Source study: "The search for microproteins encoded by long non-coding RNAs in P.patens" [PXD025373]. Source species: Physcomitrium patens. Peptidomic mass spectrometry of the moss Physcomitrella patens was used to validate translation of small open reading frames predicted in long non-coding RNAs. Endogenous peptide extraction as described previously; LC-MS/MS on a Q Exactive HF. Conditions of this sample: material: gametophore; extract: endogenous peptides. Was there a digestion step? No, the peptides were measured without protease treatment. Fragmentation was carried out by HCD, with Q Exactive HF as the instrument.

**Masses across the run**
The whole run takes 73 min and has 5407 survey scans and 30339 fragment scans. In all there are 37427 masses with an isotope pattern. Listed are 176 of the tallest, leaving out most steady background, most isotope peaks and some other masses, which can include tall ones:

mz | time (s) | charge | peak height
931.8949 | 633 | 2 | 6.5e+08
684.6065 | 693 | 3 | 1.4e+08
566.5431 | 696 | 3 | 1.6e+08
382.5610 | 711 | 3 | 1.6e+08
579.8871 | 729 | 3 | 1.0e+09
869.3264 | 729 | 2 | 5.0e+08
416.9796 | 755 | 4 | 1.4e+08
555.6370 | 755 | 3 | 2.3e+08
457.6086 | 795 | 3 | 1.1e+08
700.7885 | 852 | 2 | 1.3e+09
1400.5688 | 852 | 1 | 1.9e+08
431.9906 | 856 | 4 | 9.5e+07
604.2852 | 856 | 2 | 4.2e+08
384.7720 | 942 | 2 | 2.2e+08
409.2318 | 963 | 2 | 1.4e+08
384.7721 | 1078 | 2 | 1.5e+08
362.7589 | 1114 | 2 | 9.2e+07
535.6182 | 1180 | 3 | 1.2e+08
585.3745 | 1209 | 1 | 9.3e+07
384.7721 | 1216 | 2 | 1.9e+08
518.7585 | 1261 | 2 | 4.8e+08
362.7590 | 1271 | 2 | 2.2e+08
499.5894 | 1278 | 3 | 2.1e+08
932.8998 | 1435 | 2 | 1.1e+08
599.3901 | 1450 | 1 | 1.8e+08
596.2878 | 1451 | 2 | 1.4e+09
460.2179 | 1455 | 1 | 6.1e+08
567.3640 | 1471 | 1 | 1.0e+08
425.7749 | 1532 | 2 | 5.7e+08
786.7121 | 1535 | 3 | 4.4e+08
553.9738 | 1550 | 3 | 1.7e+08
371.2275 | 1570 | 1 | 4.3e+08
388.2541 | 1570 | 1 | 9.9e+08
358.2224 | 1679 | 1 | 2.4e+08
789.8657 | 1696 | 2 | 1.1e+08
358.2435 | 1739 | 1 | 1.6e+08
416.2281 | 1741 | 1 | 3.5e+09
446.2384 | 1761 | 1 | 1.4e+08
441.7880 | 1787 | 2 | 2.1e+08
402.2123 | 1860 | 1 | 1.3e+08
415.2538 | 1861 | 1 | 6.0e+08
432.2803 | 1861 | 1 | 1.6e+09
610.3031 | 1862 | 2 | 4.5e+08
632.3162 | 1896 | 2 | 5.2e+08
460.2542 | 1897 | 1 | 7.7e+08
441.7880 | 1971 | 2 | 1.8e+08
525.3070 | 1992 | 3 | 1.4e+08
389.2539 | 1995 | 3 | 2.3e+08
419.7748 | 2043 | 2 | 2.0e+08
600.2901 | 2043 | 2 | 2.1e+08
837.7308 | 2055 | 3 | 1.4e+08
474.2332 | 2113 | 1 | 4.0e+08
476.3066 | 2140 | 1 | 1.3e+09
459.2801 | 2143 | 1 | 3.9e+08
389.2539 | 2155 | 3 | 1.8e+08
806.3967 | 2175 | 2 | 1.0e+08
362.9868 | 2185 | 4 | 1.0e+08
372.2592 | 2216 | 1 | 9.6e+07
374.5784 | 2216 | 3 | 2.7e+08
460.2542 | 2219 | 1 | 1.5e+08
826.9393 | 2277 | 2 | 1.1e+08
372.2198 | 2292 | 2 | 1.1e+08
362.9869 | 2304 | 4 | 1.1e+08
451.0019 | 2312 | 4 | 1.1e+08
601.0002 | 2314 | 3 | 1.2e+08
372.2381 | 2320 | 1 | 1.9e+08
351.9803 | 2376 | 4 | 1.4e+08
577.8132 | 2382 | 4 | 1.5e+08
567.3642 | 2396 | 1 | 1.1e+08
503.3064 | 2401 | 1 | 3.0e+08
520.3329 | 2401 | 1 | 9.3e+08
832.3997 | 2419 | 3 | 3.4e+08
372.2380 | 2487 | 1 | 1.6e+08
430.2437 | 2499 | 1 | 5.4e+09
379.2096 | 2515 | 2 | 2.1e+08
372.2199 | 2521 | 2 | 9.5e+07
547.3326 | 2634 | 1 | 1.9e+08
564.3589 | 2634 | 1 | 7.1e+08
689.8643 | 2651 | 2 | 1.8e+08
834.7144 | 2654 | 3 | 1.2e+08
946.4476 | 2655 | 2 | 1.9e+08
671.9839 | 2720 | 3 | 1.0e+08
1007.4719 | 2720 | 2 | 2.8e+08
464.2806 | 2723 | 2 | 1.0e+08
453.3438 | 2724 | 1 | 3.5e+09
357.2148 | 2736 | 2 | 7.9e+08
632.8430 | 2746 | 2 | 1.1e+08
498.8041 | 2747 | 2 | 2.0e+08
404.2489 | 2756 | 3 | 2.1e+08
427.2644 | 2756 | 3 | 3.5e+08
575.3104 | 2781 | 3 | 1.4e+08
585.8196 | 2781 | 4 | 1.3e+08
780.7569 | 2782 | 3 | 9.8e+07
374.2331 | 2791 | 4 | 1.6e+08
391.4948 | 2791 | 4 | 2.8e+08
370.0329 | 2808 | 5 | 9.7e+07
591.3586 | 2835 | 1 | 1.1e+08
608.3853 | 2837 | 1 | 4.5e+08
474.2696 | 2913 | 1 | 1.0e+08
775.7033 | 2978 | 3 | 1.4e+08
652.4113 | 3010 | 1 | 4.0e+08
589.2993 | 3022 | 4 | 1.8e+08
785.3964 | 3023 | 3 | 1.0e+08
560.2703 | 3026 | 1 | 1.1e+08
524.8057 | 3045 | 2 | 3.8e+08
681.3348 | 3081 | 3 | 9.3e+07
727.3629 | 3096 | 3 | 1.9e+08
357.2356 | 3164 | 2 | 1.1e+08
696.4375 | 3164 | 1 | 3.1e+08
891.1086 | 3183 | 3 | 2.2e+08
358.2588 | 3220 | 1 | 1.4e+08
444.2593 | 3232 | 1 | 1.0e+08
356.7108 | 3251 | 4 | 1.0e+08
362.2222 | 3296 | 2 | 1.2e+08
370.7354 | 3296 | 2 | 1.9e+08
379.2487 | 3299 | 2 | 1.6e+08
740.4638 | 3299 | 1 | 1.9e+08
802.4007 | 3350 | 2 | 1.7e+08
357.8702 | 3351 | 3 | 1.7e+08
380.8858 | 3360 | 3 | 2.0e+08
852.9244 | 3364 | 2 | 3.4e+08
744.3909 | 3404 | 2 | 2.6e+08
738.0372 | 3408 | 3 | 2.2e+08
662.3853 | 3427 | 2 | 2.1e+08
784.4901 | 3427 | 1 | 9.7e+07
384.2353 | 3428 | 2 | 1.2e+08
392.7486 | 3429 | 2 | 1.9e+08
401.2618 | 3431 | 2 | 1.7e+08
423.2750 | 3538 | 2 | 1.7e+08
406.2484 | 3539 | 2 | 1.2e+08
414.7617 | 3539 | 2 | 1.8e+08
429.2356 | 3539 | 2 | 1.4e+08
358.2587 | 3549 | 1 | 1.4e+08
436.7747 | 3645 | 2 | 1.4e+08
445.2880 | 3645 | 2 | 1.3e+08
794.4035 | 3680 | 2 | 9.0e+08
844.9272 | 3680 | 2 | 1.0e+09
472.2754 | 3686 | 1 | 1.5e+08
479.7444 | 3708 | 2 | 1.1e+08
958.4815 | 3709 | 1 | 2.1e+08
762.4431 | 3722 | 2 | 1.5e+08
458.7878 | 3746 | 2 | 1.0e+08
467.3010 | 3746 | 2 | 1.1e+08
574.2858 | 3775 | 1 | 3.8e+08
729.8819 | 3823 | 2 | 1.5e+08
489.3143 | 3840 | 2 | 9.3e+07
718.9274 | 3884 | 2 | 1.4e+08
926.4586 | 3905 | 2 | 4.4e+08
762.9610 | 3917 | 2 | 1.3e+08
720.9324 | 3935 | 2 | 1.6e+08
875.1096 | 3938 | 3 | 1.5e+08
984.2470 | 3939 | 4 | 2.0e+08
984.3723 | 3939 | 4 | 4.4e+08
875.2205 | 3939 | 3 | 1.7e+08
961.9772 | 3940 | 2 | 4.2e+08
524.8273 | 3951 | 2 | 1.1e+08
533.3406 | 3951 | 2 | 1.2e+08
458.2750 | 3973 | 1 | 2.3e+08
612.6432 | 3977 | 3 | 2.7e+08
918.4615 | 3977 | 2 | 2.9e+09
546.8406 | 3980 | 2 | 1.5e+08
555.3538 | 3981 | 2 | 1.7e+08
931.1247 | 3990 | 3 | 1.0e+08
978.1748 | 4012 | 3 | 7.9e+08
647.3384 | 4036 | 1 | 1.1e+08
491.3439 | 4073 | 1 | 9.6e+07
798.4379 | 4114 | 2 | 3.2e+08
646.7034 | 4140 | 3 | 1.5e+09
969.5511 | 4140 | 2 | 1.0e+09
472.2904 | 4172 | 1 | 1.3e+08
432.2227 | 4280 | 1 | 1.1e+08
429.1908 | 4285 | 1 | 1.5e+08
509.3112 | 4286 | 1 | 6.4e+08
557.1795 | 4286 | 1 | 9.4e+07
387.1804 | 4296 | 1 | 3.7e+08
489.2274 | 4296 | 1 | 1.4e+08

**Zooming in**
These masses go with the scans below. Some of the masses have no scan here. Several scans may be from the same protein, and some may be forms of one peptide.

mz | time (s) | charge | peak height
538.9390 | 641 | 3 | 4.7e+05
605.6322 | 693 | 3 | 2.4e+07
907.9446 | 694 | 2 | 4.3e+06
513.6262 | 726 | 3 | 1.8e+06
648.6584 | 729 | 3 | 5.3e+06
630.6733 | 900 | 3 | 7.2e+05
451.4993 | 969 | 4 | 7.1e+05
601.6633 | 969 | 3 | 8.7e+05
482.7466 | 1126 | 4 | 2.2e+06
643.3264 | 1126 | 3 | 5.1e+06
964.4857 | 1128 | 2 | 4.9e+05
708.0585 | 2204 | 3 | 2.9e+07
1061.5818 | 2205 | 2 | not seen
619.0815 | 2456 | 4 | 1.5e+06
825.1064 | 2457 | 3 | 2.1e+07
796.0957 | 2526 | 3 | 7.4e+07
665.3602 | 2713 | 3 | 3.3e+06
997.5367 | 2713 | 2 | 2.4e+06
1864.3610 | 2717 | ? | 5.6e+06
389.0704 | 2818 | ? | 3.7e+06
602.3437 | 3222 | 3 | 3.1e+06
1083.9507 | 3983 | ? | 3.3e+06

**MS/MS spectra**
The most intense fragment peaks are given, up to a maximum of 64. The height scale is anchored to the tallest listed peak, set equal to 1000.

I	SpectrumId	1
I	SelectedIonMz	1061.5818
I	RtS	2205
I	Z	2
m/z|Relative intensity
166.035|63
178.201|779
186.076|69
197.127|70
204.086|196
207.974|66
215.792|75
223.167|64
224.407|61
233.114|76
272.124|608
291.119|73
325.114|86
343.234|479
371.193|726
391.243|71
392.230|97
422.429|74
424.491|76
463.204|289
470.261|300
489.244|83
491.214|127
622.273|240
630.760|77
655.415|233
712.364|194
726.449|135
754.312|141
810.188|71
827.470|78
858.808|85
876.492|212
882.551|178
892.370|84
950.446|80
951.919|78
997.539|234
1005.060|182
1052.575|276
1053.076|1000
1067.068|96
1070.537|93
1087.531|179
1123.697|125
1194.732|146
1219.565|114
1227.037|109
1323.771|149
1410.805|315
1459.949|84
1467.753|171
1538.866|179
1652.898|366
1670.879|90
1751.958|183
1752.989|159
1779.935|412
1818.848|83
Top hit: [Acetyl]-ASAVVNQSEAAAVRAPSKPVK 99%
Source protein: Anaerobic nitrite reductase GLB0 (GLB0, Q9M630)
Peak labels:
197.127  int(PV)
272.124  b3
343.234  y3
371.193  b4
470.261  b5
655.415  y6
712.364  b7
726.449  y7
876.492  y17++
882.551  y8
1005.060  y20++
1052.575  p-H2O++
1053.076  p-NH3++
1123.697  y11
1194.732  y12
1323.771  y13
1410.805  y14
1467.753  b15
1538.866  y15
1652.898  y16
1779.935  b18

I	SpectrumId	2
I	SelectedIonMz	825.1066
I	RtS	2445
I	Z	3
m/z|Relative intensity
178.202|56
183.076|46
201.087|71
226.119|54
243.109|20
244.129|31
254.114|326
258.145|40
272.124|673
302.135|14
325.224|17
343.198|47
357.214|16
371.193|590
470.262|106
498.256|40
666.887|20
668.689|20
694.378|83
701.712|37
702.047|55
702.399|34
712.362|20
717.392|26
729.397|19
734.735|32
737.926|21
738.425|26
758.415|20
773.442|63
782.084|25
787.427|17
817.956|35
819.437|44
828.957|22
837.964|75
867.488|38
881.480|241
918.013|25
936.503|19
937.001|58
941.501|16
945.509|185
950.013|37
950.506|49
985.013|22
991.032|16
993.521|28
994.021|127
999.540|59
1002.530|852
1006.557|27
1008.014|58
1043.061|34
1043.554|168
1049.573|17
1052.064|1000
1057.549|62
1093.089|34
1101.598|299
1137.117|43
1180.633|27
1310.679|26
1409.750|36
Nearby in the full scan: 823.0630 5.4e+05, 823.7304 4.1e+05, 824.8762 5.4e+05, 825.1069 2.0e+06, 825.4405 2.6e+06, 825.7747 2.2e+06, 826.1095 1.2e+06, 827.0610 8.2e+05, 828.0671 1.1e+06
Compared with scan 1, this peptide measures about 351.15 Da heavier. The peaks in common include scan 1's b3, b4, b5 and b7. Moved by the same mass, divided by the ion's charge: that scan's y3 to 694.378 (y6 here), y6 to 1006.557 (y9 here), y17++ to 1052.064 (y20++ here), y20++ to 1180.633 (y23++ here).
Top hit: [Acetyl]-ASAVVNQSEAAAVRAPSKPVKTYS 99%
Source protein: Anaerobic nitrite reductase GLB0 (GLB0, Q9M630)
Peak labels:
183.076  b2-H2O
201.087  b2
243.109  int(NQ)
244.129  a3
254.114  b3-H2O
258.145  int(SAV)
272.124  b3
325.224  int(KPV)
343.198  a4
357.214  int(SAVV)
371.193  b4
470.262  b5
498.256  y4
666.887  y12++
694.378  y6
702.399  y13++
712.362  b7
734.735  y21+++
737.926  y14++
738.425  y14++ M+1
758.415  y22+++
773.442  y15++
787.427  y23+++
819.437  p-NH3+++
828.957  y16-H2O++
837.964  y16++
881.480  y17++
936.503  y18-H2O++
937.001  y18-NH3++
945.509  y18++
993.521  y19-H2O++
994.021  y19-NH3++
1002.530  y19++
1006.557  y9
1043.061  y20-H2O++
1052.064  y20++
1093.089  y21-NH3++
1101.598  y21++
1137.117  y22++
1180.633  y23++

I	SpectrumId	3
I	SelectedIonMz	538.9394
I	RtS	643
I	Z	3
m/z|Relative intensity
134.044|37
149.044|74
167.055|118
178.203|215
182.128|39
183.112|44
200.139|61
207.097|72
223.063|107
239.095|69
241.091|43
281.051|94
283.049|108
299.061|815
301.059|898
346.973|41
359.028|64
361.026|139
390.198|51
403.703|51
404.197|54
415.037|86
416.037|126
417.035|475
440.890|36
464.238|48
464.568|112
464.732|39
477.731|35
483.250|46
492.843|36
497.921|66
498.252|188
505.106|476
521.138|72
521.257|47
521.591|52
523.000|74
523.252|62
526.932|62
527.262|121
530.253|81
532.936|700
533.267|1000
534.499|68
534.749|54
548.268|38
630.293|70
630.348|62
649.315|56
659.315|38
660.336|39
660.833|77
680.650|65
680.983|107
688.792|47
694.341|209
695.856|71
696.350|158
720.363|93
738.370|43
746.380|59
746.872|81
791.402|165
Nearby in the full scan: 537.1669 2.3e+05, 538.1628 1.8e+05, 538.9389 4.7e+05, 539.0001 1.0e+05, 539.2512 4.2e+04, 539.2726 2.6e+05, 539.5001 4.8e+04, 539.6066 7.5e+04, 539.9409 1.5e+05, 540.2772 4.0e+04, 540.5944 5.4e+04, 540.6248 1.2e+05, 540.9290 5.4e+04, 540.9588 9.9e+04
Top hit: QVKAEMHAQRSAATS 99%
Source protein: Anaerobic nitrite reductase GLB0 (GLB0, Q9M630)
Peak labels:
200.139  a2
207.097  y2
403.703  b7-H2O++
404.197  b7-NH3++
464.732  y9++
530.253  y10++
532.936  p-H2O+++
533.267  p-NH3+++
630.293  y12++
660.336  b12-H2O++
660.833  b12-NH3++
694.341  y13++
695.856  b13-H2O++
696.350  b13-NH3++
720.363  y7
746.380  b14-H2O++
746.872  b14-NH3++
791.402  y8

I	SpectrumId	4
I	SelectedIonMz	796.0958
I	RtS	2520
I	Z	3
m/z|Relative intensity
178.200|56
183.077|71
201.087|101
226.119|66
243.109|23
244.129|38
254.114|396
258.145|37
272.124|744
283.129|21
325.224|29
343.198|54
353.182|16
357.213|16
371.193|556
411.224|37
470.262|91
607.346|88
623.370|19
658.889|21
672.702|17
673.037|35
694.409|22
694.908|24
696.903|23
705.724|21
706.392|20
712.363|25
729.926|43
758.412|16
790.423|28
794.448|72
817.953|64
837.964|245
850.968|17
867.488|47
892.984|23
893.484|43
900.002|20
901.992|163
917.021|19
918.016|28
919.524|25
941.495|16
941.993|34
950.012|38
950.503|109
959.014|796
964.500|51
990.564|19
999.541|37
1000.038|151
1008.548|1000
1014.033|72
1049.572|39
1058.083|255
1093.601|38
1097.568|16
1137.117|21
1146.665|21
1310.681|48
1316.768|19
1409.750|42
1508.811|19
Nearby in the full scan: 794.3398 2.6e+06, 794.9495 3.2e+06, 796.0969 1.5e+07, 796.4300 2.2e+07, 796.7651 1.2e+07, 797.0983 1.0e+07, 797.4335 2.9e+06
Against scan 2, the neutral mass is about 87.03 Da lighter. Shared peaks include that scan's b2, b3, b4, b5 and b7. Moved by the same mass, divided by the ion's charge: scan 2's y4 to 411.224 (y3 here), y6 to 607.346 (y5 here), y9 to 919.524 (y8 here), y12++ to 623.370 (y11++ here), y13++ to 658.889 (y12++ here).
Top hit: [Acetyl]-ASAVVNQSEAAAVRAPSKPVKTY 99%
Source protein: Anaerobic nitrite reductase GLB0 (GLB0, Q9M630)
Peak labels:
183.077  b2-H2O
201.087  b2
243.109  int(NQ)
244.129  a3
254.114  b3-H2O
258.145  int(SAV)
272.124  b3
283.129  y2
325.224  int(KPV)
343.198  a4
353.182  b4-H2O
357.213  int(SAVV)
371.193  b4
411.224  y3
470.262  b5
607.346  y5
623.370  y11++
658.889  y12++
694.409  y13++
694.908  y13++ M+1
705.724  y20+++
712.363  b7
729.926  y14++
758.412  y22+++
790.423  p-NH3+++
794.448  y15++
837.964  y16++
892.984  y17-H2O++
893.484  y17-NH3++
901.992  y17++
919.524  y8
950.012  y18-H2O++
950.503  y18-NH3++
959.014  y18++
990.564  y9
999.541  y19-H2O++
1000.038  y19-NH3++
1008.548  y19++
1049.572  y20-NH3++
1058.083  y20++
1093.601  y21++
1137.117  y22++
1146.665  y10
1316.768  y12

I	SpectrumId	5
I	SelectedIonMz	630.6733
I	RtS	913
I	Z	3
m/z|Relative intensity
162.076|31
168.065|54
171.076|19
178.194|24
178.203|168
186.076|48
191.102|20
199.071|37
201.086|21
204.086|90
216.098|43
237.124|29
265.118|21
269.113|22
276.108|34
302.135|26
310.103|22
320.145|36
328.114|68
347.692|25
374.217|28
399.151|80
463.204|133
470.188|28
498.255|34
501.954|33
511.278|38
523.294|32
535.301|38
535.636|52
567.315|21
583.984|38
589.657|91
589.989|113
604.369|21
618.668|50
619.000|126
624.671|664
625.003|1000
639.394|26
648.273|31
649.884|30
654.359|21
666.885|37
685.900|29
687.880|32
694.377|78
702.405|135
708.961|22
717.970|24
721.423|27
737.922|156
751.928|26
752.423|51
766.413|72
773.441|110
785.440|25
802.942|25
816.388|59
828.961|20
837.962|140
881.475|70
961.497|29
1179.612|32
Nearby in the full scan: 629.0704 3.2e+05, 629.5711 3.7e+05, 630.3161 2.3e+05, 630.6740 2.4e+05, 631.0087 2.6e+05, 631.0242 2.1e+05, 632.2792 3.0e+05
Compared with scan 2, this peptide measures about 583.30 Da lighter. The peaks in common include that scan's y4, y6, y12++, y13++, y14++, y15++, y16++ and y17++.
Top hit: QSEAAAVRAPSKPVKTYS 99%
Source protein: Anaerobic nitrite reductase GLB0 (GLB0, Q9M630)
Peak labels:
199.071  b2-NH3
201.086  int(EA)
216.098  b2
237.124  int(TY-CO)
265.118  int(TY)
269.113  y2
328.114  b3-NH3
347.692  y6++
399.151  b4-NH3
470.188  b5-NH3
498.255  y4
624.671  p-H2O+++
625.003  p-NH3+++
666.885  y12++
687.880  b14-H2O++
694.377  y6
702.405  y13++
737.922  y14++
751.928  b15-H2O++
752.423  b15-NH3++
773.441  y15++
802.942  b16-NH3++
828.961  y16-H2O++
837.962  y16++
881.475  y17++
1179.612  b12-NH3

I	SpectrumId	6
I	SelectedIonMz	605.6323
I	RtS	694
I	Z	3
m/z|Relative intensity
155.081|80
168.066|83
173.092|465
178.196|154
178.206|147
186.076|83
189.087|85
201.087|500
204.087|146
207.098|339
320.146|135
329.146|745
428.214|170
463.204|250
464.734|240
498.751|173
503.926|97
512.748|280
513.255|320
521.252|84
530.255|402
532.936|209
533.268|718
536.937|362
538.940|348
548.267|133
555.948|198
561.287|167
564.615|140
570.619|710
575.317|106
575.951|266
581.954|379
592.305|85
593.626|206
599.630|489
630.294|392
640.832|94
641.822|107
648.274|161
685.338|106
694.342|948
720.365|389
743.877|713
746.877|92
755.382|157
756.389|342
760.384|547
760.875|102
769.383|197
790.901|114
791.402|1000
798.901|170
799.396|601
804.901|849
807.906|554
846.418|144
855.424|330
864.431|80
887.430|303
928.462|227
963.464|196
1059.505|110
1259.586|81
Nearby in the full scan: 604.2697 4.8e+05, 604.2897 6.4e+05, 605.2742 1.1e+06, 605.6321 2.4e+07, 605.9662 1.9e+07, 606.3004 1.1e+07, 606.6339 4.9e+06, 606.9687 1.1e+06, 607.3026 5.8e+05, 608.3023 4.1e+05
Compared with scan 3, this peptide measures about 200.08 Da heavier. Shared peaks include that scan's y2, y7, y8, y9++, y10++, y12++ and y13++.
Top hit: AEQVKAEMHAQRSAATS 99%
Source protein: Anaerobic nitrite reductase GLB0 (GLB0, Q9M630)
Peak labels:
173.092  a2
189.087  y2-H2O
201.087  b2
207.098  y2
329.146  b3
428.214  b4
464.734  y9++
512.748  b9++
521.252  y10-H2O++
530.255  y10++
538.940  y15+++
548.267  b10++
581.954  y16+++
592.305  y6
599.630  p-H2O+++
630.294  y12++
685.338  y13-H2O++
694.342  y13++
720.365  y7
743.877  y14++
756.389  b7
760.384  b14-H2O++
760.875  b14-NH3++
769.383  b14++
791.402  y8
798.901  y15-H2O++
799.396  y15-NH3++
804.901  b15++
807.906  y15++
846.418  b16-H2O++
855.424  b16++
887.430  b8
928.462  y9
1059.505  y10
1259.586  y12

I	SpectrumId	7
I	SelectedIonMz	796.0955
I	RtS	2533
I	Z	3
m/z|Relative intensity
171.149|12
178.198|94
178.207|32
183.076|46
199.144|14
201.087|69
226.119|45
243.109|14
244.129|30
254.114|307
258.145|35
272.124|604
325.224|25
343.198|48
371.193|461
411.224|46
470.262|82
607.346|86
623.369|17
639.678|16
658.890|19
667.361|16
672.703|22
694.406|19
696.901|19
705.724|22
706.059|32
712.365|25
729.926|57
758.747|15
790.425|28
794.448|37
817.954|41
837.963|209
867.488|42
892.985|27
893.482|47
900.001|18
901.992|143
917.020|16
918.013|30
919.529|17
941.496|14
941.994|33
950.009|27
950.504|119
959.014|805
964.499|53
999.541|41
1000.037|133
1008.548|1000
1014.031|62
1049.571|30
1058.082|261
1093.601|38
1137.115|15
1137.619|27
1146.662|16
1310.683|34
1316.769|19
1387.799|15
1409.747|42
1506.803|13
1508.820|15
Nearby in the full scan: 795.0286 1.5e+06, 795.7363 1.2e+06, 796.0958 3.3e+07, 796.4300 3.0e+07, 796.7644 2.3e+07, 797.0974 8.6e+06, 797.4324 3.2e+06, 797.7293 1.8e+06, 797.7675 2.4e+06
The same precursor as scan 4 and at about the same time. Shared peaks include that scan's y16++, y17++, y18++, y19++, y20++, y20+++, y21++ and y22++.
Top hit: [Acetyl]-ASAVVNQSEAAAVRAPSKPVKTY 99%
Source protein: Anaerobic nitrite reductase GLB0 (GLB0, Q9M630)
Peak labels:
171.149  int(VV-CO)
183.076  b2-H2O
199.144  int(VV)
201.087  b2
243.109  int(NQ)
244.129  a3
254.114  b3-H2O
258.145  int(SAV)
272.124  b3
325.224  int(KPV)
343.198  a4
371.193  b4
411.224  y3
470.262  b5
607.346  y5
623.369  y11++
658.890  y12++
694.406  y13++
705.724  y20+++
706.059  y20+++ M+1
712.365  b7
729.926  y14++
790.425  p-NH3+++
794.448  y15++
837.963  y16++
892.985  y17-H2O++
893.482  y17-NH3++
901.992  y17++
919.529  y8
950.009  y18-H2O++
950.504  y18-NH3++
959.014  y18++
999.541  y19-H2O++
1000.037  y19-NH3++
1008.548  y19++
1049.571  y20-NH3++
1058.082  y20++
1093.601  y21++
1137.115  y22++
1137.619  y22++ M+1
1146.662  y10
1316.769  y12
1387.799  y13

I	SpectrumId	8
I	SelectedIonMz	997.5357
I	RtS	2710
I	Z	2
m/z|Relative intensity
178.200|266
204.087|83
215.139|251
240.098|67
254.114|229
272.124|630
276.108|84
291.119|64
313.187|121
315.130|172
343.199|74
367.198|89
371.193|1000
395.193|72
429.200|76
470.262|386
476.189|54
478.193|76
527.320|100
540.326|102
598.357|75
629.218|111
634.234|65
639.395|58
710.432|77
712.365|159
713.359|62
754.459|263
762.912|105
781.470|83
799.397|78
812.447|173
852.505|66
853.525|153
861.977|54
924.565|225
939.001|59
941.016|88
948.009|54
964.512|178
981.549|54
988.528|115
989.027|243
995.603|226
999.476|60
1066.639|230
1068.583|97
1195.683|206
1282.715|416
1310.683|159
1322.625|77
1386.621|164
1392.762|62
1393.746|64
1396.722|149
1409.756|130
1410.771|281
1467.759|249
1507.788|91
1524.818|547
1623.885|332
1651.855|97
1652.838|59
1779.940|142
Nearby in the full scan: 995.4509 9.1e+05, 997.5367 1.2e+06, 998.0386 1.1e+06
Compared with scan 1, this peptide measures about 128.09 Da lighter. The peaks in common include scan 1's b3, b4, b5, b7, b15 and b18. Shifted by that mass: scan 1's y3 to 215.139 (y2 here), y6 to 527.320 (y5 here), y7 to 598.357 (y6 here), y8 to 754.459 (y7 here), y11 to 995.603 (y10 here).
Top hit: [Acetyl]-ASAVVNQSEAAAVRAPSKPV 99%
Source protein: Anaerobic nitrite reductase GLB0 (GLB0, Q9M630)
Peak labels:
215.139  y2
254.114  b3-H2O
272.124  b3
313.187  int(VVN)
343.199  a4
371.193  b4
470.262  b5
527.320  y5
598.357  y6
712.365  b7
754.459  y7
762.912  y15++
799.397  b8
812.447  y16++
853.525  y8
861.977  y17++
924.565  y9
939.001  b19++
941.016  y19++
988.528  p-H2O++
989.027  p-NH3++
995.603  y10
999.476  b10
1066.639  y11
1195.683  y12
1282.715  y13
1392.762  y14-H2O
1393.746  y14-NH3
1396.722  b14
1410.771  y14
1467.759  b15
1507.788  y15-NH3
1524.818  y15
1623.885  y16
1651.855  b17
1779.940  b18

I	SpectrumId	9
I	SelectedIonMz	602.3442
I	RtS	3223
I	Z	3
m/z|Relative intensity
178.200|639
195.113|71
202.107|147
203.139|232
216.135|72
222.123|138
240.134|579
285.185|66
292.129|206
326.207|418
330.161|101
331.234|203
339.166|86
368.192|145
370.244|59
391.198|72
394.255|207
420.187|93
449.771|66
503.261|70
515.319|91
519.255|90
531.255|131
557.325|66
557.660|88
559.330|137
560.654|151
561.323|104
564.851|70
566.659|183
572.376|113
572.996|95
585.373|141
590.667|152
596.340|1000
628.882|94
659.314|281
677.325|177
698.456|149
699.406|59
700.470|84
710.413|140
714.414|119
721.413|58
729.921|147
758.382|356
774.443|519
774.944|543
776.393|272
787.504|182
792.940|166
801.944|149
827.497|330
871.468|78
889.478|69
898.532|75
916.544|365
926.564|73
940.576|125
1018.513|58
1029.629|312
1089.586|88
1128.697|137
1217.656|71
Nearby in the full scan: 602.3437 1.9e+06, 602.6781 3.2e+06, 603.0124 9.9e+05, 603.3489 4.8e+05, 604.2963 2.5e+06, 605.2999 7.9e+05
Top hit: EKGAYQVLESKLQKLA 99%
Source protein: Anaerobic nitrite reductase GLB0 (GLB0, Q9M630)
Peak labels:
203.139  y2
216.135  int(SK)
240.134  b2-H2O
292.129  int(YQ)
330.161  b6-H2O++
331.234  y3
339.166  b6++
368.192  b4-H2O
370.244  int(KLQ)
391.198  int(YQV)
394.255  y7++
420.187  int(GAYQ)
449.771  y8-H2O++
515.319  y9++
531.255  b5-H2O
559.330  y15+++
564.851  y10++
572.376  y5
596.340  p-H2O+++
628.882  y11++
659.314  b6-H2O
677.325  b6
700.470  y6
710.413  y12++
758.382  b7-H2O
774.443  y14++
774.944  y14++ M+1
776.393  b7
787.504  y7
792.940  b14-H2O++
801.944  b14++
871.468  b8-H2O
889.478  b8
898.532  y8-H2O
916.544  y8
1018.513  b9
1029.629  y9
1128.697  y10

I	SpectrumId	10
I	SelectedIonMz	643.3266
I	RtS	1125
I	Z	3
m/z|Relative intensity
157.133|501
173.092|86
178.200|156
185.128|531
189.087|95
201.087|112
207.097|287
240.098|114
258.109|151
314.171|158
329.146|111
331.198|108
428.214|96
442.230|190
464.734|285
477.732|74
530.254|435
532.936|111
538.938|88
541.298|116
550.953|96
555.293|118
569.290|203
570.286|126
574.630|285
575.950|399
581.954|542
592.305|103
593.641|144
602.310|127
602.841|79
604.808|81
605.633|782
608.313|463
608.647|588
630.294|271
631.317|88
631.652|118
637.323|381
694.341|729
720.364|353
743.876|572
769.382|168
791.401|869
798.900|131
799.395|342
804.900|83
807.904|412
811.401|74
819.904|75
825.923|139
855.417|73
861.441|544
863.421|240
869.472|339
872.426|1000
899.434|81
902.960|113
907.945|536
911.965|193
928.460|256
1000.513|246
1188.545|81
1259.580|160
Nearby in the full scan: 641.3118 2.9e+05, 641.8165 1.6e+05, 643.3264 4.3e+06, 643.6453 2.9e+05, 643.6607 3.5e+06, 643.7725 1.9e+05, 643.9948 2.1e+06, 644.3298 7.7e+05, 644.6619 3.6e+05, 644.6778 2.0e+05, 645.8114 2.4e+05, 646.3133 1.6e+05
Compared with scan 6, the neutral mass is about 113.08 Da heavier. Shared peaks include that scan's y10++, y12, y12++, y13++, y14++, y15++, y15+++ and y16+++. Shifted by that mass: scan 6's b2 to 314.171 (b3 here), b3 to 442.230 (b4 here), b4 to 541.298 (b5 here), b7 to 869.472 (b8 here), b8 to 1000.513 (b9 here).
Top hit: LAEQVKAEMHAQRSAATS 99%
Source protein: Anaerobic nitrite reductase GLB0 (GLB0, Q9M630)
Peak labels:
157.133  a2
173.092  int(AT)
185.128  b2
189.087  y2-H2O
201.087  int(AE)
207.097  y2
240.098  int(EQ-H2O)
258.109  int(EQ)
314.171  b3
329.146  int(AEQ)
428.214  int(AEQV)
442.230  b4
464.734  y9++
530.254  y10++
538.938  y15+++
541.298  b5
569.290  b10++
581.954  y16+++
592.305  y6
604.808  b11++
605.633  y17+++
630.294  y12++
637.323  p-H2O+++
694.341  y13++
720.364  y7
743.876  y14++
791.401  y8
798.900  y15-H2O++
799.395  y15-NH3++
807.904  y15++
825.923  b15++
861.441  b16++
863.421  y16-H2O++
869.472  b8
872.426  y16++
899.434  y17-NH3++
902.960  b17-H2O++
907.945  y17++
911.965  b17++
928.460  y9
1000.513  b9
1188.545  y11
1259.580  y12

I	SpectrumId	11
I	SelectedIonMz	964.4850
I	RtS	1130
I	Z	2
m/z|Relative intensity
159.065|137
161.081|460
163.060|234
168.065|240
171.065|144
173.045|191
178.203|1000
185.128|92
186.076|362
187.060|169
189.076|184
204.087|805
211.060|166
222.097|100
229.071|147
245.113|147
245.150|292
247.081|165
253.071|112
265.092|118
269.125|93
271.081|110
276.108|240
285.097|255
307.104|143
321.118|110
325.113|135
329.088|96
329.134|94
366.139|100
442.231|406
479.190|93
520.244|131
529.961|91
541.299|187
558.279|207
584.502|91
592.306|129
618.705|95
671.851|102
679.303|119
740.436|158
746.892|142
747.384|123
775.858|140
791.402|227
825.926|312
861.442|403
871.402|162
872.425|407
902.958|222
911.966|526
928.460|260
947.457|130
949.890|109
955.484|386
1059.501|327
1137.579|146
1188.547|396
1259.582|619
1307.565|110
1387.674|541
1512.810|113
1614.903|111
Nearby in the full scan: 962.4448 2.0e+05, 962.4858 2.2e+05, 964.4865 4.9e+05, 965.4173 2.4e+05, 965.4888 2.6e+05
The same neutral mass as scan 10, in a different charge state and at about the same time. Shared peaks include that scan's b16++, b17++, y6, y8, y9, y11, y12 and y16++.
Top hit: LAEQVKAEMHAQRSAATS 99%
Source protein: Anaerobic nitrite reductase GLB0 (GLB0, Q9M630)
Peak labels:
185.128  b2
442.231  b4
541.299  b5
592.306  y6
740.436  b7
746.892  b13++
791.402  y8
825.926  b15++
861.442  b16++
872.425  y16++
902.958  b17-H2O++
911.966  b17++
928.460  y9
955.484  p-H2O++
1059.501  y10
1137.579  b10
1188.547  y11
1259.582  y12
1387.674  y13

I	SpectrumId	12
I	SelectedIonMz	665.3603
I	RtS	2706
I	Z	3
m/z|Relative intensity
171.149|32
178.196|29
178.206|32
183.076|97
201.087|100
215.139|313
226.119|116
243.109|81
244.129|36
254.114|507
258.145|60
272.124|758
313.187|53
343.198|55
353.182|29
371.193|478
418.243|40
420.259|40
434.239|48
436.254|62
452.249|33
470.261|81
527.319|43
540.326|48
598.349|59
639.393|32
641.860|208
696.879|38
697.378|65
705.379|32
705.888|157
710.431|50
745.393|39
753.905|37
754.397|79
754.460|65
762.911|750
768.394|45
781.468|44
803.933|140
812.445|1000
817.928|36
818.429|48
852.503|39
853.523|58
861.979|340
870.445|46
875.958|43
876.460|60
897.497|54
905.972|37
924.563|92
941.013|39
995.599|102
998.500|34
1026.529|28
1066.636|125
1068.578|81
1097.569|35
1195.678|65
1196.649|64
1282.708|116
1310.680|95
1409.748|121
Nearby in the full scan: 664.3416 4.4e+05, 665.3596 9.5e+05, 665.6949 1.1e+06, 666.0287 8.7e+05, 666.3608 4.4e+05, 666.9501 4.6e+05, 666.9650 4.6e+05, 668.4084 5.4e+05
Same neutral mass as scan 8, at another charge and at about the same time. Shared peaks include scan 8's y10, y11, y12, y13, y15++, y16++, y17++ and y19++.
Top hit: [Acetyl]-ASAVVNQSEAAAVRAPSKPV 99%
Source protein: Anaerobic nitrite reductase GLB0 (GLB0, Q9M630)
Peak labels:
183.076  b2-H2O
201.087  b2
215.139  y2
243.109  int(NQ)
244.129  a3
254.114  b3-H2O
258.145  int(SAV)
272.124  b3
313.187  int(VVN)
343.198  a4
353.182  b4-H2O
371.193  b4
452.249  b5-H2O
470.261  b5
527.319  y5
641.860  y13++
696.879  y14-H2O++
697.378  y14-NH3++
705.888  y14++
753.905  y15-H2O++
754.397  y15-NH3++
754.460  y7
762.911  y15++
803.933  y16-NH3++
812.445  y16++
853.523  y8
861.979  y17++
897.497  y18++
924.563  y9
941.013  y19++
995.599  y10
1066.636  y11
1195.678  y12
1282.708  y13

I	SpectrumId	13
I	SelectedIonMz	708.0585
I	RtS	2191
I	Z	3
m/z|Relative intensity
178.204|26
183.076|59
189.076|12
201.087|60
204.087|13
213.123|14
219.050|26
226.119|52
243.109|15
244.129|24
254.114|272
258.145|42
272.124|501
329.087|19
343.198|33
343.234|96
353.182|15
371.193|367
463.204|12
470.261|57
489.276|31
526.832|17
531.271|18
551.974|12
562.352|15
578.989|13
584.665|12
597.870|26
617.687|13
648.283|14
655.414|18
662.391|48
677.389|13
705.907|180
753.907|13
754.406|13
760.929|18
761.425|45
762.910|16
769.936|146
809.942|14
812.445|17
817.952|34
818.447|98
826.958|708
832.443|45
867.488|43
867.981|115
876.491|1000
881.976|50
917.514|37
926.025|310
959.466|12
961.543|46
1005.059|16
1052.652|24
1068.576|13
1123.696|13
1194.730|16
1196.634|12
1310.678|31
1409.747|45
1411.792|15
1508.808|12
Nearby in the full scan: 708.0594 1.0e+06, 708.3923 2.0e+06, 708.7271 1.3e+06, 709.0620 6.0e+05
Same neutral mass as scan 1, in a different charge state and at about the same time. The peaks in common include scan 1's b4, b5, y3, y6, y11, y12, y17++ and y20++.
Top hit: [Acetyl]-ASAVVNQSEAAAVRAPSKPVK 99%
Source protein: Anaerobic nitrite reductase GLB0 (GLB0, Q9M630)
Peak labels:
183.076  b2-H2O
201.087  b2
243.109  int(NQ)
244.129  a3
254.114  b3-H2O
258.145  int(SAV)
272.124  b3
343.198  a4
343.234  y3
353.182  b4-H2O
371.193  b4
470.261  b5
526.832  y10++
562.352  y11++
597.870  y12++
617.687  y18+++
655.414  y6
662.391  y13++
705.907  y14++
760.929  y15-H2O++
761.425  y15-NH3++
769.936  y15++
817.952  y16-H2O++
818.447  y16-NH3++
826.958  y16++
867.488  y17-H2O++
867.981  y17-NH3++
876.491  y17++
917.514  y18-NH3++
926.025  y18++
961.543  y19++
1005.059  y20++
1052.652  y10
1123.696  y11
1194.730  y12

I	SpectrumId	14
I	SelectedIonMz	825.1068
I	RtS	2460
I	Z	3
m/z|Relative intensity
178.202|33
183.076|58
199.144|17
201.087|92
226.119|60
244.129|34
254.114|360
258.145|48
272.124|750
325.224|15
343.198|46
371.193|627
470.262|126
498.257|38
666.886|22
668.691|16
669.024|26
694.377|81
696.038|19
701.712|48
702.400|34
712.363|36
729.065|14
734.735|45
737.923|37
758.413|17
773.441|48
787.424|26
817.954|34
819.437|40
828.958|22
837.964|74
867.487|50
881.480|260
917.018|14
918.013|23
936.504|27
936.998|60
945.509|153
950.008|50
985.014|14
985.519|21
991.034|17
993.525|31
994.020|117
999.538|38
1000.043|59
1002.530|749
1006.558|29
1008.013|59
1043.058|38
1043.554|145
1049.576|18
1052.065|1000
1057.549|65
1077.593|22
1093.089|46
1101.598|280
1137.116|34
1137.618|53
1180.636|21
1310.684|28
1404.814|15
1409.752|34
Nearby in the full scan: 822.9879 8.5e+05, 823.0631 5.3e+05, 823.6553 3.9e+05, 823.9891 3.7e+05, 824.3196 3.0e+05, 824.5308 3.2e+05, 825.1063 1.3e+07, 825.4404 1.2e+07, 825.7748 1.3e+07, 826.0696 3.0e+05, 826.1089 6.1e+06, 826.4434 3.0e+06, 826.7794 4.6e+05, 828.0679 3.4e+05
Same precursor as scan 2 and at about the same time. The peaks in common include that scan's y19++, y20++, y21++, y21+++, y22++, y22+++, y23++ and y23+++.
Top hit: [Acetyl]-ASAVVNQSEAAAVRAPSKPVKTYS 99%
Source protein: Anaerobic nitrite reductase GLB0 (GLB0, Q9M630)
Peak labels:
183.076  b2-H2O
199.144  int(VV)
201.087  b2
244.129  a3
254.114  b3-H2O
258.145  int(SAV)
272.124  b3
325.224  int(KPV)
343.198  a4
371.193  b4
470.262  b5
498.257  y4
666.886  y12++
694.377  y6
702.400  y13++
712.363  b7
734.735  y21+++
737.923  y14++
758.413  y22+++
773.441  y15++
787.424  y23+++
819.437  p-NH3+++
828.958  y16-H2O++
837.964  y16++
881.480  y17++
936.504  y18-H2O++
936.998  y18-NH3++
945.509  y18++
993.525  y19-H2O++
994.020  y19-NH3++
1002.530  y19++
1006.558  y9
1043.058  y20-H2O++
1052.065  y20++
1077.593  y10
1093.089  y21-NH3++
1101.598  y21++
1137.116  y22++
1137.618  y22++ M+1
1180.636  y23++

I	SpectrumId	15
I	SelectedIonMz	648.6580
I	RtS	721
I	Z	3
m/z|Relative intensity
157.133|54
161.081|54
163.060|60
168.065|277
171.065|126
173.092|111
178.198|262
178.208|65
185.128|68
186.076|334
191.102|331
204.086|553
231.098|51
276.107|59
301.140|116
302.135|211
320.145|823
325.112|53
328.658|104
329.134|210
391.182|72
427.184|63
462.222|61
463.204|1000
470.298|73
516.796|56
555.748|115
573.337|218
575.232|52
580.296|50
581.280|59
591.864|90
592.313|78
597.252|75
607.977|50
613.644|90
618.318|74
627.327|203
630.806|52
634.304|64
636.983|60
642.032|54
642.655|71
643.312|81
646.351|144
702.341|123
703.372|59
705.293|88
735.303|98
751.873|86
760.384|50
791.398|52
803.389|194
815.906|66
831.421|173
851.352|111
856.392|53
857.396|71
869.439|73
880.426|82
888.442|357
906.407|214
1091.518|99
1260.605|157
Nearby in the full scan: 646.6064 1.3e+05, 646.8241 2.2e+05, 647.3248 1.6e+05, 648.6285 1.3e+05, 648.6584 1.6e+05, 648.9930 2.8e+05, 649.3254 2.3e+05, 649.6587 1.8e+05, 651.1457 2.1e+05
Against scan 10, this peptide measures about 15.99 Da heavier. Recurring here: scan 10's b2, y6 and y8. Moved by the same mass, divided by the ion's charge: that scan's b16++ to 869.439, y13++ to 702.341, y14++ to 751.873, y15++ to 815.906, y16++ to 880.426.
Top hit: LAEQVKAEM[Oxidation]HAQRSAATS 90%
Source protein: Anaerobic nitrite reductase GLB0 (GLB0, Q9M630)
Peak labels:
157.133  a2
185.128  b2
592.313  y6
627.327  p-CH4SO+++
642.655  p-H2O+++
702.341  y13++
751.873  y14++
791.398  y8
815.906  y15++
869.439  b16++
880.426  y16++

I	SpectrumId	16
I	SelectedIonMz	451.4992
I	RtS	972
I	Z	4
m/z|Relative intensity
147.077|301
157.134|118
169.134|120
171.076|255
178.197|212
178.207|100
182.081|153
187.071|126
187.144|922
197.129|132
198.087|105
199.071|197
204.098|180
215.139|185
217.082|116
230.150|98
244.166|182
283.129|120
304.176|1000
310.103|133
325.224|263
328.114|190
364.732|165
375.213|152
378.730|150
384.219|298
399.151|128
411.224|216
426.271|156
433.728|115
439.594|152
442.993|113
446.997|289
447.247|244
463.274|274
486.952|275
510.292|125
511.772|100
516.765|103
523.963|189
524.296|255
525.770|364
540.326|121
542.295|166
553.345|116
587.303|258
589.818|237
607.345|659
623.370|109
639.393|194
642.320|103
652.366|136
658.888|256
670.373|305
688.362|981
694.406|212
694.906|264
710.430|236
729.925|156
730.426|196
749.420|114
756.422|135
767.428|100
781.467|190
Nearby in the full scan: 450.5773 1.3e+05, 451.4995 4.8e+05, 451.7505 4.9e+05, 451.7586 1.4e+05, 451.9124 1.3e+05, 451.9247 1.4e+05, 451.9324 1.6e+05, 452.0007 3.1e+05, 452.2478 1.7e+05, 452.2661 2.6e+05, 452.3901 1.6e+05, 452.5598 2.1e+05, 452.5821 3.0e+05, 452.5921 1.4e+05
Against scan 5, the neutral mass is about 87.03 Da lighter. Moved by the same mass, divided by the ion's charge: scan 5's y2 to 182.081 (y1 here), y4 to 411.224 (y3 here), y6 to 607.345 (y5 here), y6++ to 304.176 (y5++ here), y12++ to 623.370 (y11++ here).
Top hit: QSEAAAVRAPSKPVKTY 99%
Source protein: Anaerobic nitrite reductase GLB0 (GLB0, Q9M630)
Peak labels:
169.134  int(PV-CO)
182.081  y1
197.129  int(PV)
198.087  b2-H2O
199.071  b2-NH3
217.082  int(SE)
230.150  int(KT)
283.129  y2
304.176  y5++
325.224  int(KPV)
328.114  b3-NH3
399.151  b4-NH3
411.224  y3
426.271  int(PVKT)
433.728  b9-H2O++
439.594  y12+++
446.997  p-H2O++++
447.247  p-NH3++++
463.274  y13+++
486.952  y14+++
510.292  y4
525.770  b11-H2O++
589.818  b12-H2O++
607.345  y5
623.370  y11++
658.888  y12++
694.406  y13++
694.906  y13++ M+1
729.925  y14++
730.426  y14++ M+1

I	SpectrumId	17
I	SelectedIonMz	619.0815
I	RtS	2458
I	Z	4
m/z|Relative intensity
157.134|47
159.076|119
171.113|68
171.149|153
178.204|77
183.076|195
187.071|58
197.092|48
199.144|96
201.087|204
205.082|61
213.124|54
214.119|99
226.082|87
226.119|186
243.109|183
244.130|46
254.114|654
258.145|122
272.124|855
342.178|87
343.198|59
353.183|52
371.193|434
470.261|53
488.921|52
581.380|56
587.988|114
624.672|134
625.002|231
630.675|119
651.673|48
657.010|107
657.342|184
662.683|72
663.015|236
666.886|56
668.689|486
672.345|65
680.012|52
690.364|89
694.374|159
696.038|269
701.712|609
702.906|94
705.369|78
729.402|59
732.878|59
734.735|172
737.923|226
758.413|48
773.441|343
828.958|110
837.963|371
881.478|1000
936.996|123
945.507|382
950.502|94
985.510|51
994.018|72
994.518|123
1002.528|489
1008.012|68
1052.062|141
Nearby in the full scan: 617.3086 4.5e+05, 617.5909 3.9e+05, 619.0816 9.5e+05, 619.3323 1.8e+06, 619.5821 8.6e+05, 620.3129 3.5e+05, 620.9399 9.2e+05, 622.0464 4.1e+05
Same neutral mass as scan 2, in a different charge state and at about the same time. The peaks in common include that scan's y15++, y16++, y17++, y18++, y19++, y20++, y21+++ and y22+++.
Top hit: [Acetyl]-ASAVVNQSEAAAVRAPSKPVKTYS 90%
Source protein: Anaerobic nitrite reductase GLB0 (GLB0, Q9M630)
Peak labels:
159.076  int(SA)
171.113  int(AV)
171.149  int(VV-CO)
183.076  b2-H2O
199.144  int(VV)
201.087  b2
214.119  int(VN)
243.109  int(NQ)
244.130  a3
254.114  b3-H2O
258.145  int(SAV)
272.124  b3
342.178  int(VNQ)
343.198  a4
353.183  b4-H2O
371.193  b4
470.261  b5
587.988  y17+++
630.675  y18+++
666.886  y12++
668.689  y19+++
694.374  y6
701.712  y20+++
734.735  y21+++
737.923  y14++
758.413  y22+++
773.441  y15++
828.958  y16-H2O++
837.963  y16++
881.478  y17++
936.996  y18-NH3++
945.507  y18++
994.018  y19-NH3++
994.518  y19-NH3++ M+1
1002.528  y19++
1052.062  y20++

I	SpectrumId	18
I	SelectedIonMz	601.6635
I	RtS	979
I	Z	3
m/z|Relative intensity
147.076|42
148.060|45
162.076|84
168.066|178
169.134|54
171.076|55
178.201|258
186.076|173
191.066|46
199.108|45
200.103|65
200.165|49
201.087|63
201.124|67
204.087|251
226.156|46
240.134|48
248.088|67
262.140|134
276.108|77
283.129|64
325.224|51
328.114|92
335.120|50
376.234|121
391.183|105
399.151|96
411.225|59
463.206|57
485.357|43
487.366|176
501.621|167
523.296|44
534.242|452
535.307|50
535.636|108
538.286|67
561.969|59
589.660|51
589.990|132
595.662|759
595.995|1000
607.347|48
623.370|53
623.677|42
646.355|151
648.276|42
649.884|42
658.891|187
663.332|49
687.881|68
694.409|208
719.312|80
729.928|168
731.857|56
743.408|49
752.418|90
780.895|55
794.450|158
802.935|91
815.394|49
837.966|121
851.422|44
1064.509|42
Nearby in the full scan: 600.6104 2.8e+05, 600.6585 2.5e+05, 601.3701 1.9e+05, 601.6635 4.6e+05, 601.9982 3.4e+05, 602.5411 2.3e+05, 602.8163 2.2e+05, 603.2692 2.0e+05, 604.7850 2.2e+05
Same neutral mass as scan 16, in a different charge state and at about the same time. Recurring here: that scan's y2, y3, y5, y11++, y12++, y13++ and y14++.
Top hit: QSEAAAVRAPSKPVKTY 99%
Source protein: Anaerobic nitrite reductase GLB0 (GLB0, Q9M630)
Peak labels:
201.087  int(EA)
226.156  int(KP)
283.129  y2
325.224  int(KPV)
328.114  b3-NH3
399.151  b4-NH3
411.225  y3
595.662  p-H2O+++
595.995  p-NH3+++
607.347  y5
623.370  y11++
649.884  y12-H2O++
658.891  y12++
687.881  b14-H2O++
694.409  y13++
729.928  y14++
752.418  b15-NH3++
794.450  y15++
837.966  y16++

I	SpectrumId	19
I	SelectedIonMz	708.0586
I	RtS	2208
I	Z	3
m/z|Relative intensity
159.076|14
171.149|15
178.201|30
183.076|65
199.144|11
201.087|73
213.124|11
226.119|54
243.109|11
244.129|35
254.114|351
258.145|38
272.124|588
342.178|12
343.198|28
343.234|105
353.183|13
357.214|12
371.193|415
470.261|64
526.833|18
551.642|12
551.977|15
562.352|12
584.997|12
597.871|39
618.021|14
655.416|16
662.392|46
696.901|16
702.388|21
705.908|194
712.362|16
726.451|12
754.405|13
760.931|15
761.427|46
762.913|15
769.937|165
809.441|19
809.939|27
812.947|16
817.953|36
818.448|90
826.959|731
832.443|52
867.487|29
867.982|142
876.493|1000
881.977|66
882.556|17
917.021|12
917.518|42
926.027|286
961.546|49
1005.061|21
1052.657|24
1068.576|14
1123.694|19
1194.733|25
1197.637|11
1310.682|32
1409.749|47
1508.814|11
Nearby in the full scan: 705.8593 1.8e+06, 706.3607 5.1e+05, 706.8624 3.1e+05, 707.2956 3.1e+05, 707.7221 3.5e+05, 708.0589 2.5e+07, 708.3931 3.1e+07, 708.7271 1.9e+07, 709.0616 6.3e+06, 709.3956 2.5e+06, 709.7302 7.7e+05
The same precursor as scan 13 and at about the same time. Shared peaks include scan 13's y13++, y14++, y15++, y16++, y17++, y18++, y19++ and y20++.
Top hit: [Acetyl]-ASAVVNQSEAAAVRAPSKPVK 99%
Source protein: Anaerobic nitrite reductase GLB0 (GLB0, Q9M630)
Peak labels:
159.076  int(SA)
171.149  int(VV-CO)
183.076  b2-H2O
199.144  int(VV)
201.087  b2
243.109  int(NQ)
244.129  a3
254.114  b3-H2O
258.145  int(SAV)
272.124  b3
342.178  int(VNQ)
343.198  a4
343.234  y3
353.183  b4-H2O
357.214  int(SAVV)
371.193  b4
470.261  b5
526.833  y10++
562.352  y11++
597.871  y12++
655.416  y6
662.392  y13++
696.901  y14-H2O++
702.388  p-NH3+++
705.908  y14++
712.362  b7
726.451  y7
760.931  y15-H2O++
761.427  y15-NH3++
769.937  y15++
817.953  y16-H2O++
818.448  y16-NH3++
826.959  y16++
867.487  y17-H2O++
867.982  y17-NH3++
876.493  y17++
882.556  y8
917.021  y18-H2O++
917.518  y18-NH3++
926.027  y18++
961.546  y19++
1005.061  y20++
1052.657  y10
1123.694  y11
1194.733  y12

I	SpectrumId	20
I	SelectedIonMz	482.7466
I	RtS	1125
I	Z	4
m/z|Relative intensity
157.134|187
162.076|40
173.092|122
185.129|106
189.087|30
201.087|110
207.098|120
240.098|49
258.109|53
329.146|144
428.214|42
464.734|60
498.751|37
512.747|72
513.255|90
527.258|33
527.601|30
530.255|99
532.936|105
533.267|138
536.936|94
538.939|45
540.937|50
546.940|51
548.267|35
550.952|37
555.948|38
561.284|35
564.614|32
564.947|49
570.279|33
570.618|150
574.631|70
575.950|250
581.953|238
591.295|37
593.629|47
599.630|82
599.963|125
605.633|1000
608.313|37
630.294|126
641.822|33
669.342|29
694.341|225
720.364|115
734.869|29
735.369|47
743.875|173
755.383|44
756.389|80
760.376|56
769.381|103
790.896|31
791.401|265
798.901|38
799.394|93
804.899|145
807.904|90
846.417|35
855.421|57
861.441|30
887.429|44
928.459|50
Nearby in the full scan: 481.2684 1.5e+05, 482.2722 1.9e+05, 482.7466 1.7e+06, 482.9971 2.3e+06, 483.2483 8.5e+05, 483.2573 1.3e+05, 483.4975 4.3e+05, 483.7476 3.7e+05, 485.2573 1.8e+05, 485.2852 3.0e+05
The same neutral mass as scan 10, at another charge and at about the same time. Recurring here: scan 10's y10++, y12++, y13++, y14++, y15++, y15+++, y16+++ and y17+++.
Top hit: LAEQVKAEMHAQRSAATS 99%
Source protein: Anaerobic nitrite reductase GLB0 (GLB0, Q9M630)
Peak labels:
157.134  a2
173.092  int(AT)
185.129  b2
189.087  y2-H2O
201.087  int(AE)
207.098  y2
240.098  int(EQ-H2O)
258.109  int(EQ)
329.146  int(AEQ)
428.214  int(AEQV)
464.734  y9++
530.255  y10++
538.939  y15+++
550.952  b15+++
574.631  b16+++
581.953  y16+++
605.633  y17+++
608.313  b17+++
630.294  y12++
694.341  y13++
720.364  y7
734.869  y14-H2O++
735.369  y14-NH3++
743.875  y14++
791.401  y8
798.901  y15-H2O++
799.394  y15-NH3++
807.904  y15++
861.441  b16++
928.459  y9

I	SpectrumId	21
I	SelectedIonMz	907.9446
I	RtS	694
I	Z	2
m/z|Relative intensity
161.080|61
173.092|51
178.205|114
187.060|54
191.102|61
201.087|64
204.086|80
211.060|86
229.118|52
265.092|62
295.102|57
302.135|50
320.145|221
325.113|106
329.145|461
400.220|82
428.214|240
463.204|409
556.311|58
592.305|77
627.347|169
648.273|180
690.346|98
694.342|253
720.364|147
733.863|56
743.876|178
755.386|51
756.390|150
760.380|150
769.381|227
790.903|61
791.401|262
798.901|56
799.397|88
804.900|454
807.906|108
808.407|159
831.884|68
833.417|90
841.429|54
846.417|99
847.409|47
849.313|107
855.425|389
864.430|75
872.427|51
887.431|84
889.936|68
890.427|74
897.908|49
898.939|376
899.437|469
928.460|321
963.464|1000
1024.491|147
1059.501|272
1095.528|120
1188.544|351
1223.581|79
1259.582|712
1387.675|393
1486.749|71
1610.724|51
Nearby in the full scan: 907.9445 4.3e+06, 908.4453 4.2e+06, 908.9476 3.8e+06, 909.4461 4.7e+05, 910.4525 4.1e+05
The same neutral mass as scan 6, at another charge and at about the same time. Recurring here: that scan's y7, y8, y9, y10, y12, y13++, y14++ and y15++.
Top hit: AEQVKAEMHAQRSAATS 99%
Source protein: Anaerobic nitrite reductase GLB0 (GLB0, Q9M630)
Peak labels:
173.092  a2
201.087  b2
329.145  b3
400.220  a4
428.214  b4
556.311  b5
592.305  y6
627.347  b6
690.346  b12++
694.342  y13++
720.364  y7
733.863  b13++
743.876  y14++
756.390  b7
760.380  b14-H2O++
769.381  b14++
791.401  y8
798.901  y15-H2O++
799.397  y15-NH3++
804.900  b15++
807.906  y15++
808.407  y15++ M+1
846.417  b16-H2O++
855.425  b16++
872.427  y16++
887.431  b8
898.939  p-H2O++
899.437  p-NH3++
928.460  y9
1024.491  b9
1059.501  y10
1095.528  b10
1188.544  y11
1223.581  b11
1259.582  y12
1387.675  y13
1486.749  y14

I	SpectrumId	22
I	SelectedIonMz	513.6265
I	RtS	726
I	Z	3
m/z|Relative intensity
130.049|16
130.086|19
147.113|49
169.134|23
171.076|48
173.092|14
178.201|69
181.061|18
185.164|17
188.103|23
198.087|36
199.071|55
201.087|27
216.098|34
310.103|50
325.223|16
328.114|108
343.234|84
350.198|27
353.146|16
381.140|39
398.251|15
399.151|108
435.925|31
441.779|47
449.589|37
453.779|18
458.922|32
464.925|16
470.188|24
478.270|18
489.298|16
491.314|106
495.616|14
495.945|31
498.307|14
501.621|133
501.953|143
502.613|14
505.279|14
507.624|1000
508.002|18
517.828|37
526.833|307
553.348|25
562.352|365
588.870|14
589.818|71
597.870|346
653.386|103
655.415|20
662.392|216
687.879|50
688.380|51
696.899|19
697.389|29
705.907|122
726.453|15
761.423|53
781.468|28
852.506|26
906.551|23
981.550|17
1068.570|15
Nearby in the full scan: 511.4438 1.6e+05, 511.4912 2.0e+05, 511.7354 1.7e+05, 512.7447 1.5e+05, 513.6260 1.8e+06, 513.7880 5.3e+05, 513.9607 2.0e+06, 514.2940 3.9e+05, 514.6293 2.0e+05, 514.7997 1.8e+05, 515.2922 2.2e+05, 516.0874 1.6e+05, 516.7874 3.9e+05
Against scan 16, the neutral mass is about 264.11 Da lighter. Moved by the same mass, divided by the ion's charge: that scan's y3 to 147.113 (y1 here), y5 to 343.234 (y3 here), y11++ to 491.314 (y9++ here), y12++ to 526.833 (y10++ here), y13++ to 562.352 (y11++ here).
Top hit: QSEAAAVRAPSKPVK 99%
Source protein: Anaerobic nitrite reductase GLB0 (GLB0, Q9M630)
Peak labels:
130.086  y1-NH3
147.113  y1
173.092  int(EA-CO)
188.103  a2
198.087  b2-H2O
199.071  b2-NH3
201.087  int(EA)
216.098  b2
325.223  y3-H2O
328.114  b3-NH3
343.234  y3
398.251  int(AAVR)
399.151  b4-NH3
441.779  y8++
470.188  b5-NH3
491.314  y9++
507.624  p-H2O+++
517.828  y10-H2O++
526.833  y10++
553.348  y11-H2O++
562.352  y11++
588.870  y12-H2O++
589.818  b12-H2O++
597.870  y12++
653.386  y13-H2O++
655.415  y6
662.392  y13++
687.879  b14-H2O++
688.380  b14-H2O++ M+1
696.899  y14-H2O++
697.389  y14-NH3++
705.907  y14++
726.453  y7

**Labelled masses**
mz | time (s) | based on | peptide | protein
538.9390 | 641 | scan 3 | QVKAEMHAQRSAATS | GLB0
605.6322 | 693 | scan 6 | AEQVKAEMHAQRSAATS | GLB0
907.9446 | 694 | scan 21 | AEQVKAEMHAQRSAATS | GLB0
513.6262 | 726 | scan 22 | QSEAAAVRAPSKPVK | GLB0
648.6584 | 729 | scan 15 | LAEQVKAEM[Oxidation]HAQRSAATS | GLB0
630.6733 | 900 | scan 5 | QSEAAAVRAPSKPVKTYS | GLB0
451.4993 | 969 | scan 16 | QSEAAAVRAPSKPVKTY | GLB0
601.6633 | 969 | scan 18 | QSEAAAVRAPSKPVKTY | GLB0
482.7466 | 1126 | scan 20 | LAEQVKAEMHAQRSAATS | GLB0
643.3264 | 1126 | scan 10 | LAEQVKAEMHAQRSAATS | GLB0
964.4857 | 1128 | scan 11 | LAEQVKAEMHAQRSAATS | GLB0
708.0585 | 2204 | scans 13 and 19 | [Acetyl]-ASAVVNQSEAAAVRAPSKPVK | GLB0
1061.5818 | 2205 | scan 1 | [Acetyl]-ASAVVNQSEAAAVRAPSKPVK | GLB0
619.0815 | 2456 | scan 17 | [Acetyl]-ASAVVNQSEAAAVRAPSKPVKTYS | GLB0
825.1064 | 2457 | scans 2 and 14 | [Acetyl]-ASAVVNQSEAAAVRAPSKPVKTYS | GLB0
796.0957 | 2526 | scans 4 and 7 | [Acetyl]-ASAVVNQSEAAAVRAPSKPVKTY | GLB0
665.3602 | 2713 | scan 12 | [Acetyl]-ASAVVNQSEAAAVRAPSKPV | GLB0
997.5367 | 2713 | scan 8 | [Acetyl]-ASAVVNQSEAAAVRAPSKPV | GLB0
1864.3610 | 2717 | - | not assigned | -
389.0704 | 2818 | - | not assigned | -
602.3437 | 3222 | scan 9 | EKGAYQVLESKLQKLA | GLB0
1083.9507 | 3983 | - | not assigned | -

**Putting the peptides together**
- Scans 1, 2, 3, 4, 5, 6, 7, 8, 9, 10, 11, 12, 13, 14, 15, 16, 17, 18, 19, 20, 21 and 22: 11 peptides of Anaerobic nitrite reductase GLB0 (GLB0, Q9M630). These scans cover residues 2-25, 101-116 and 163-180 of its 180 residues.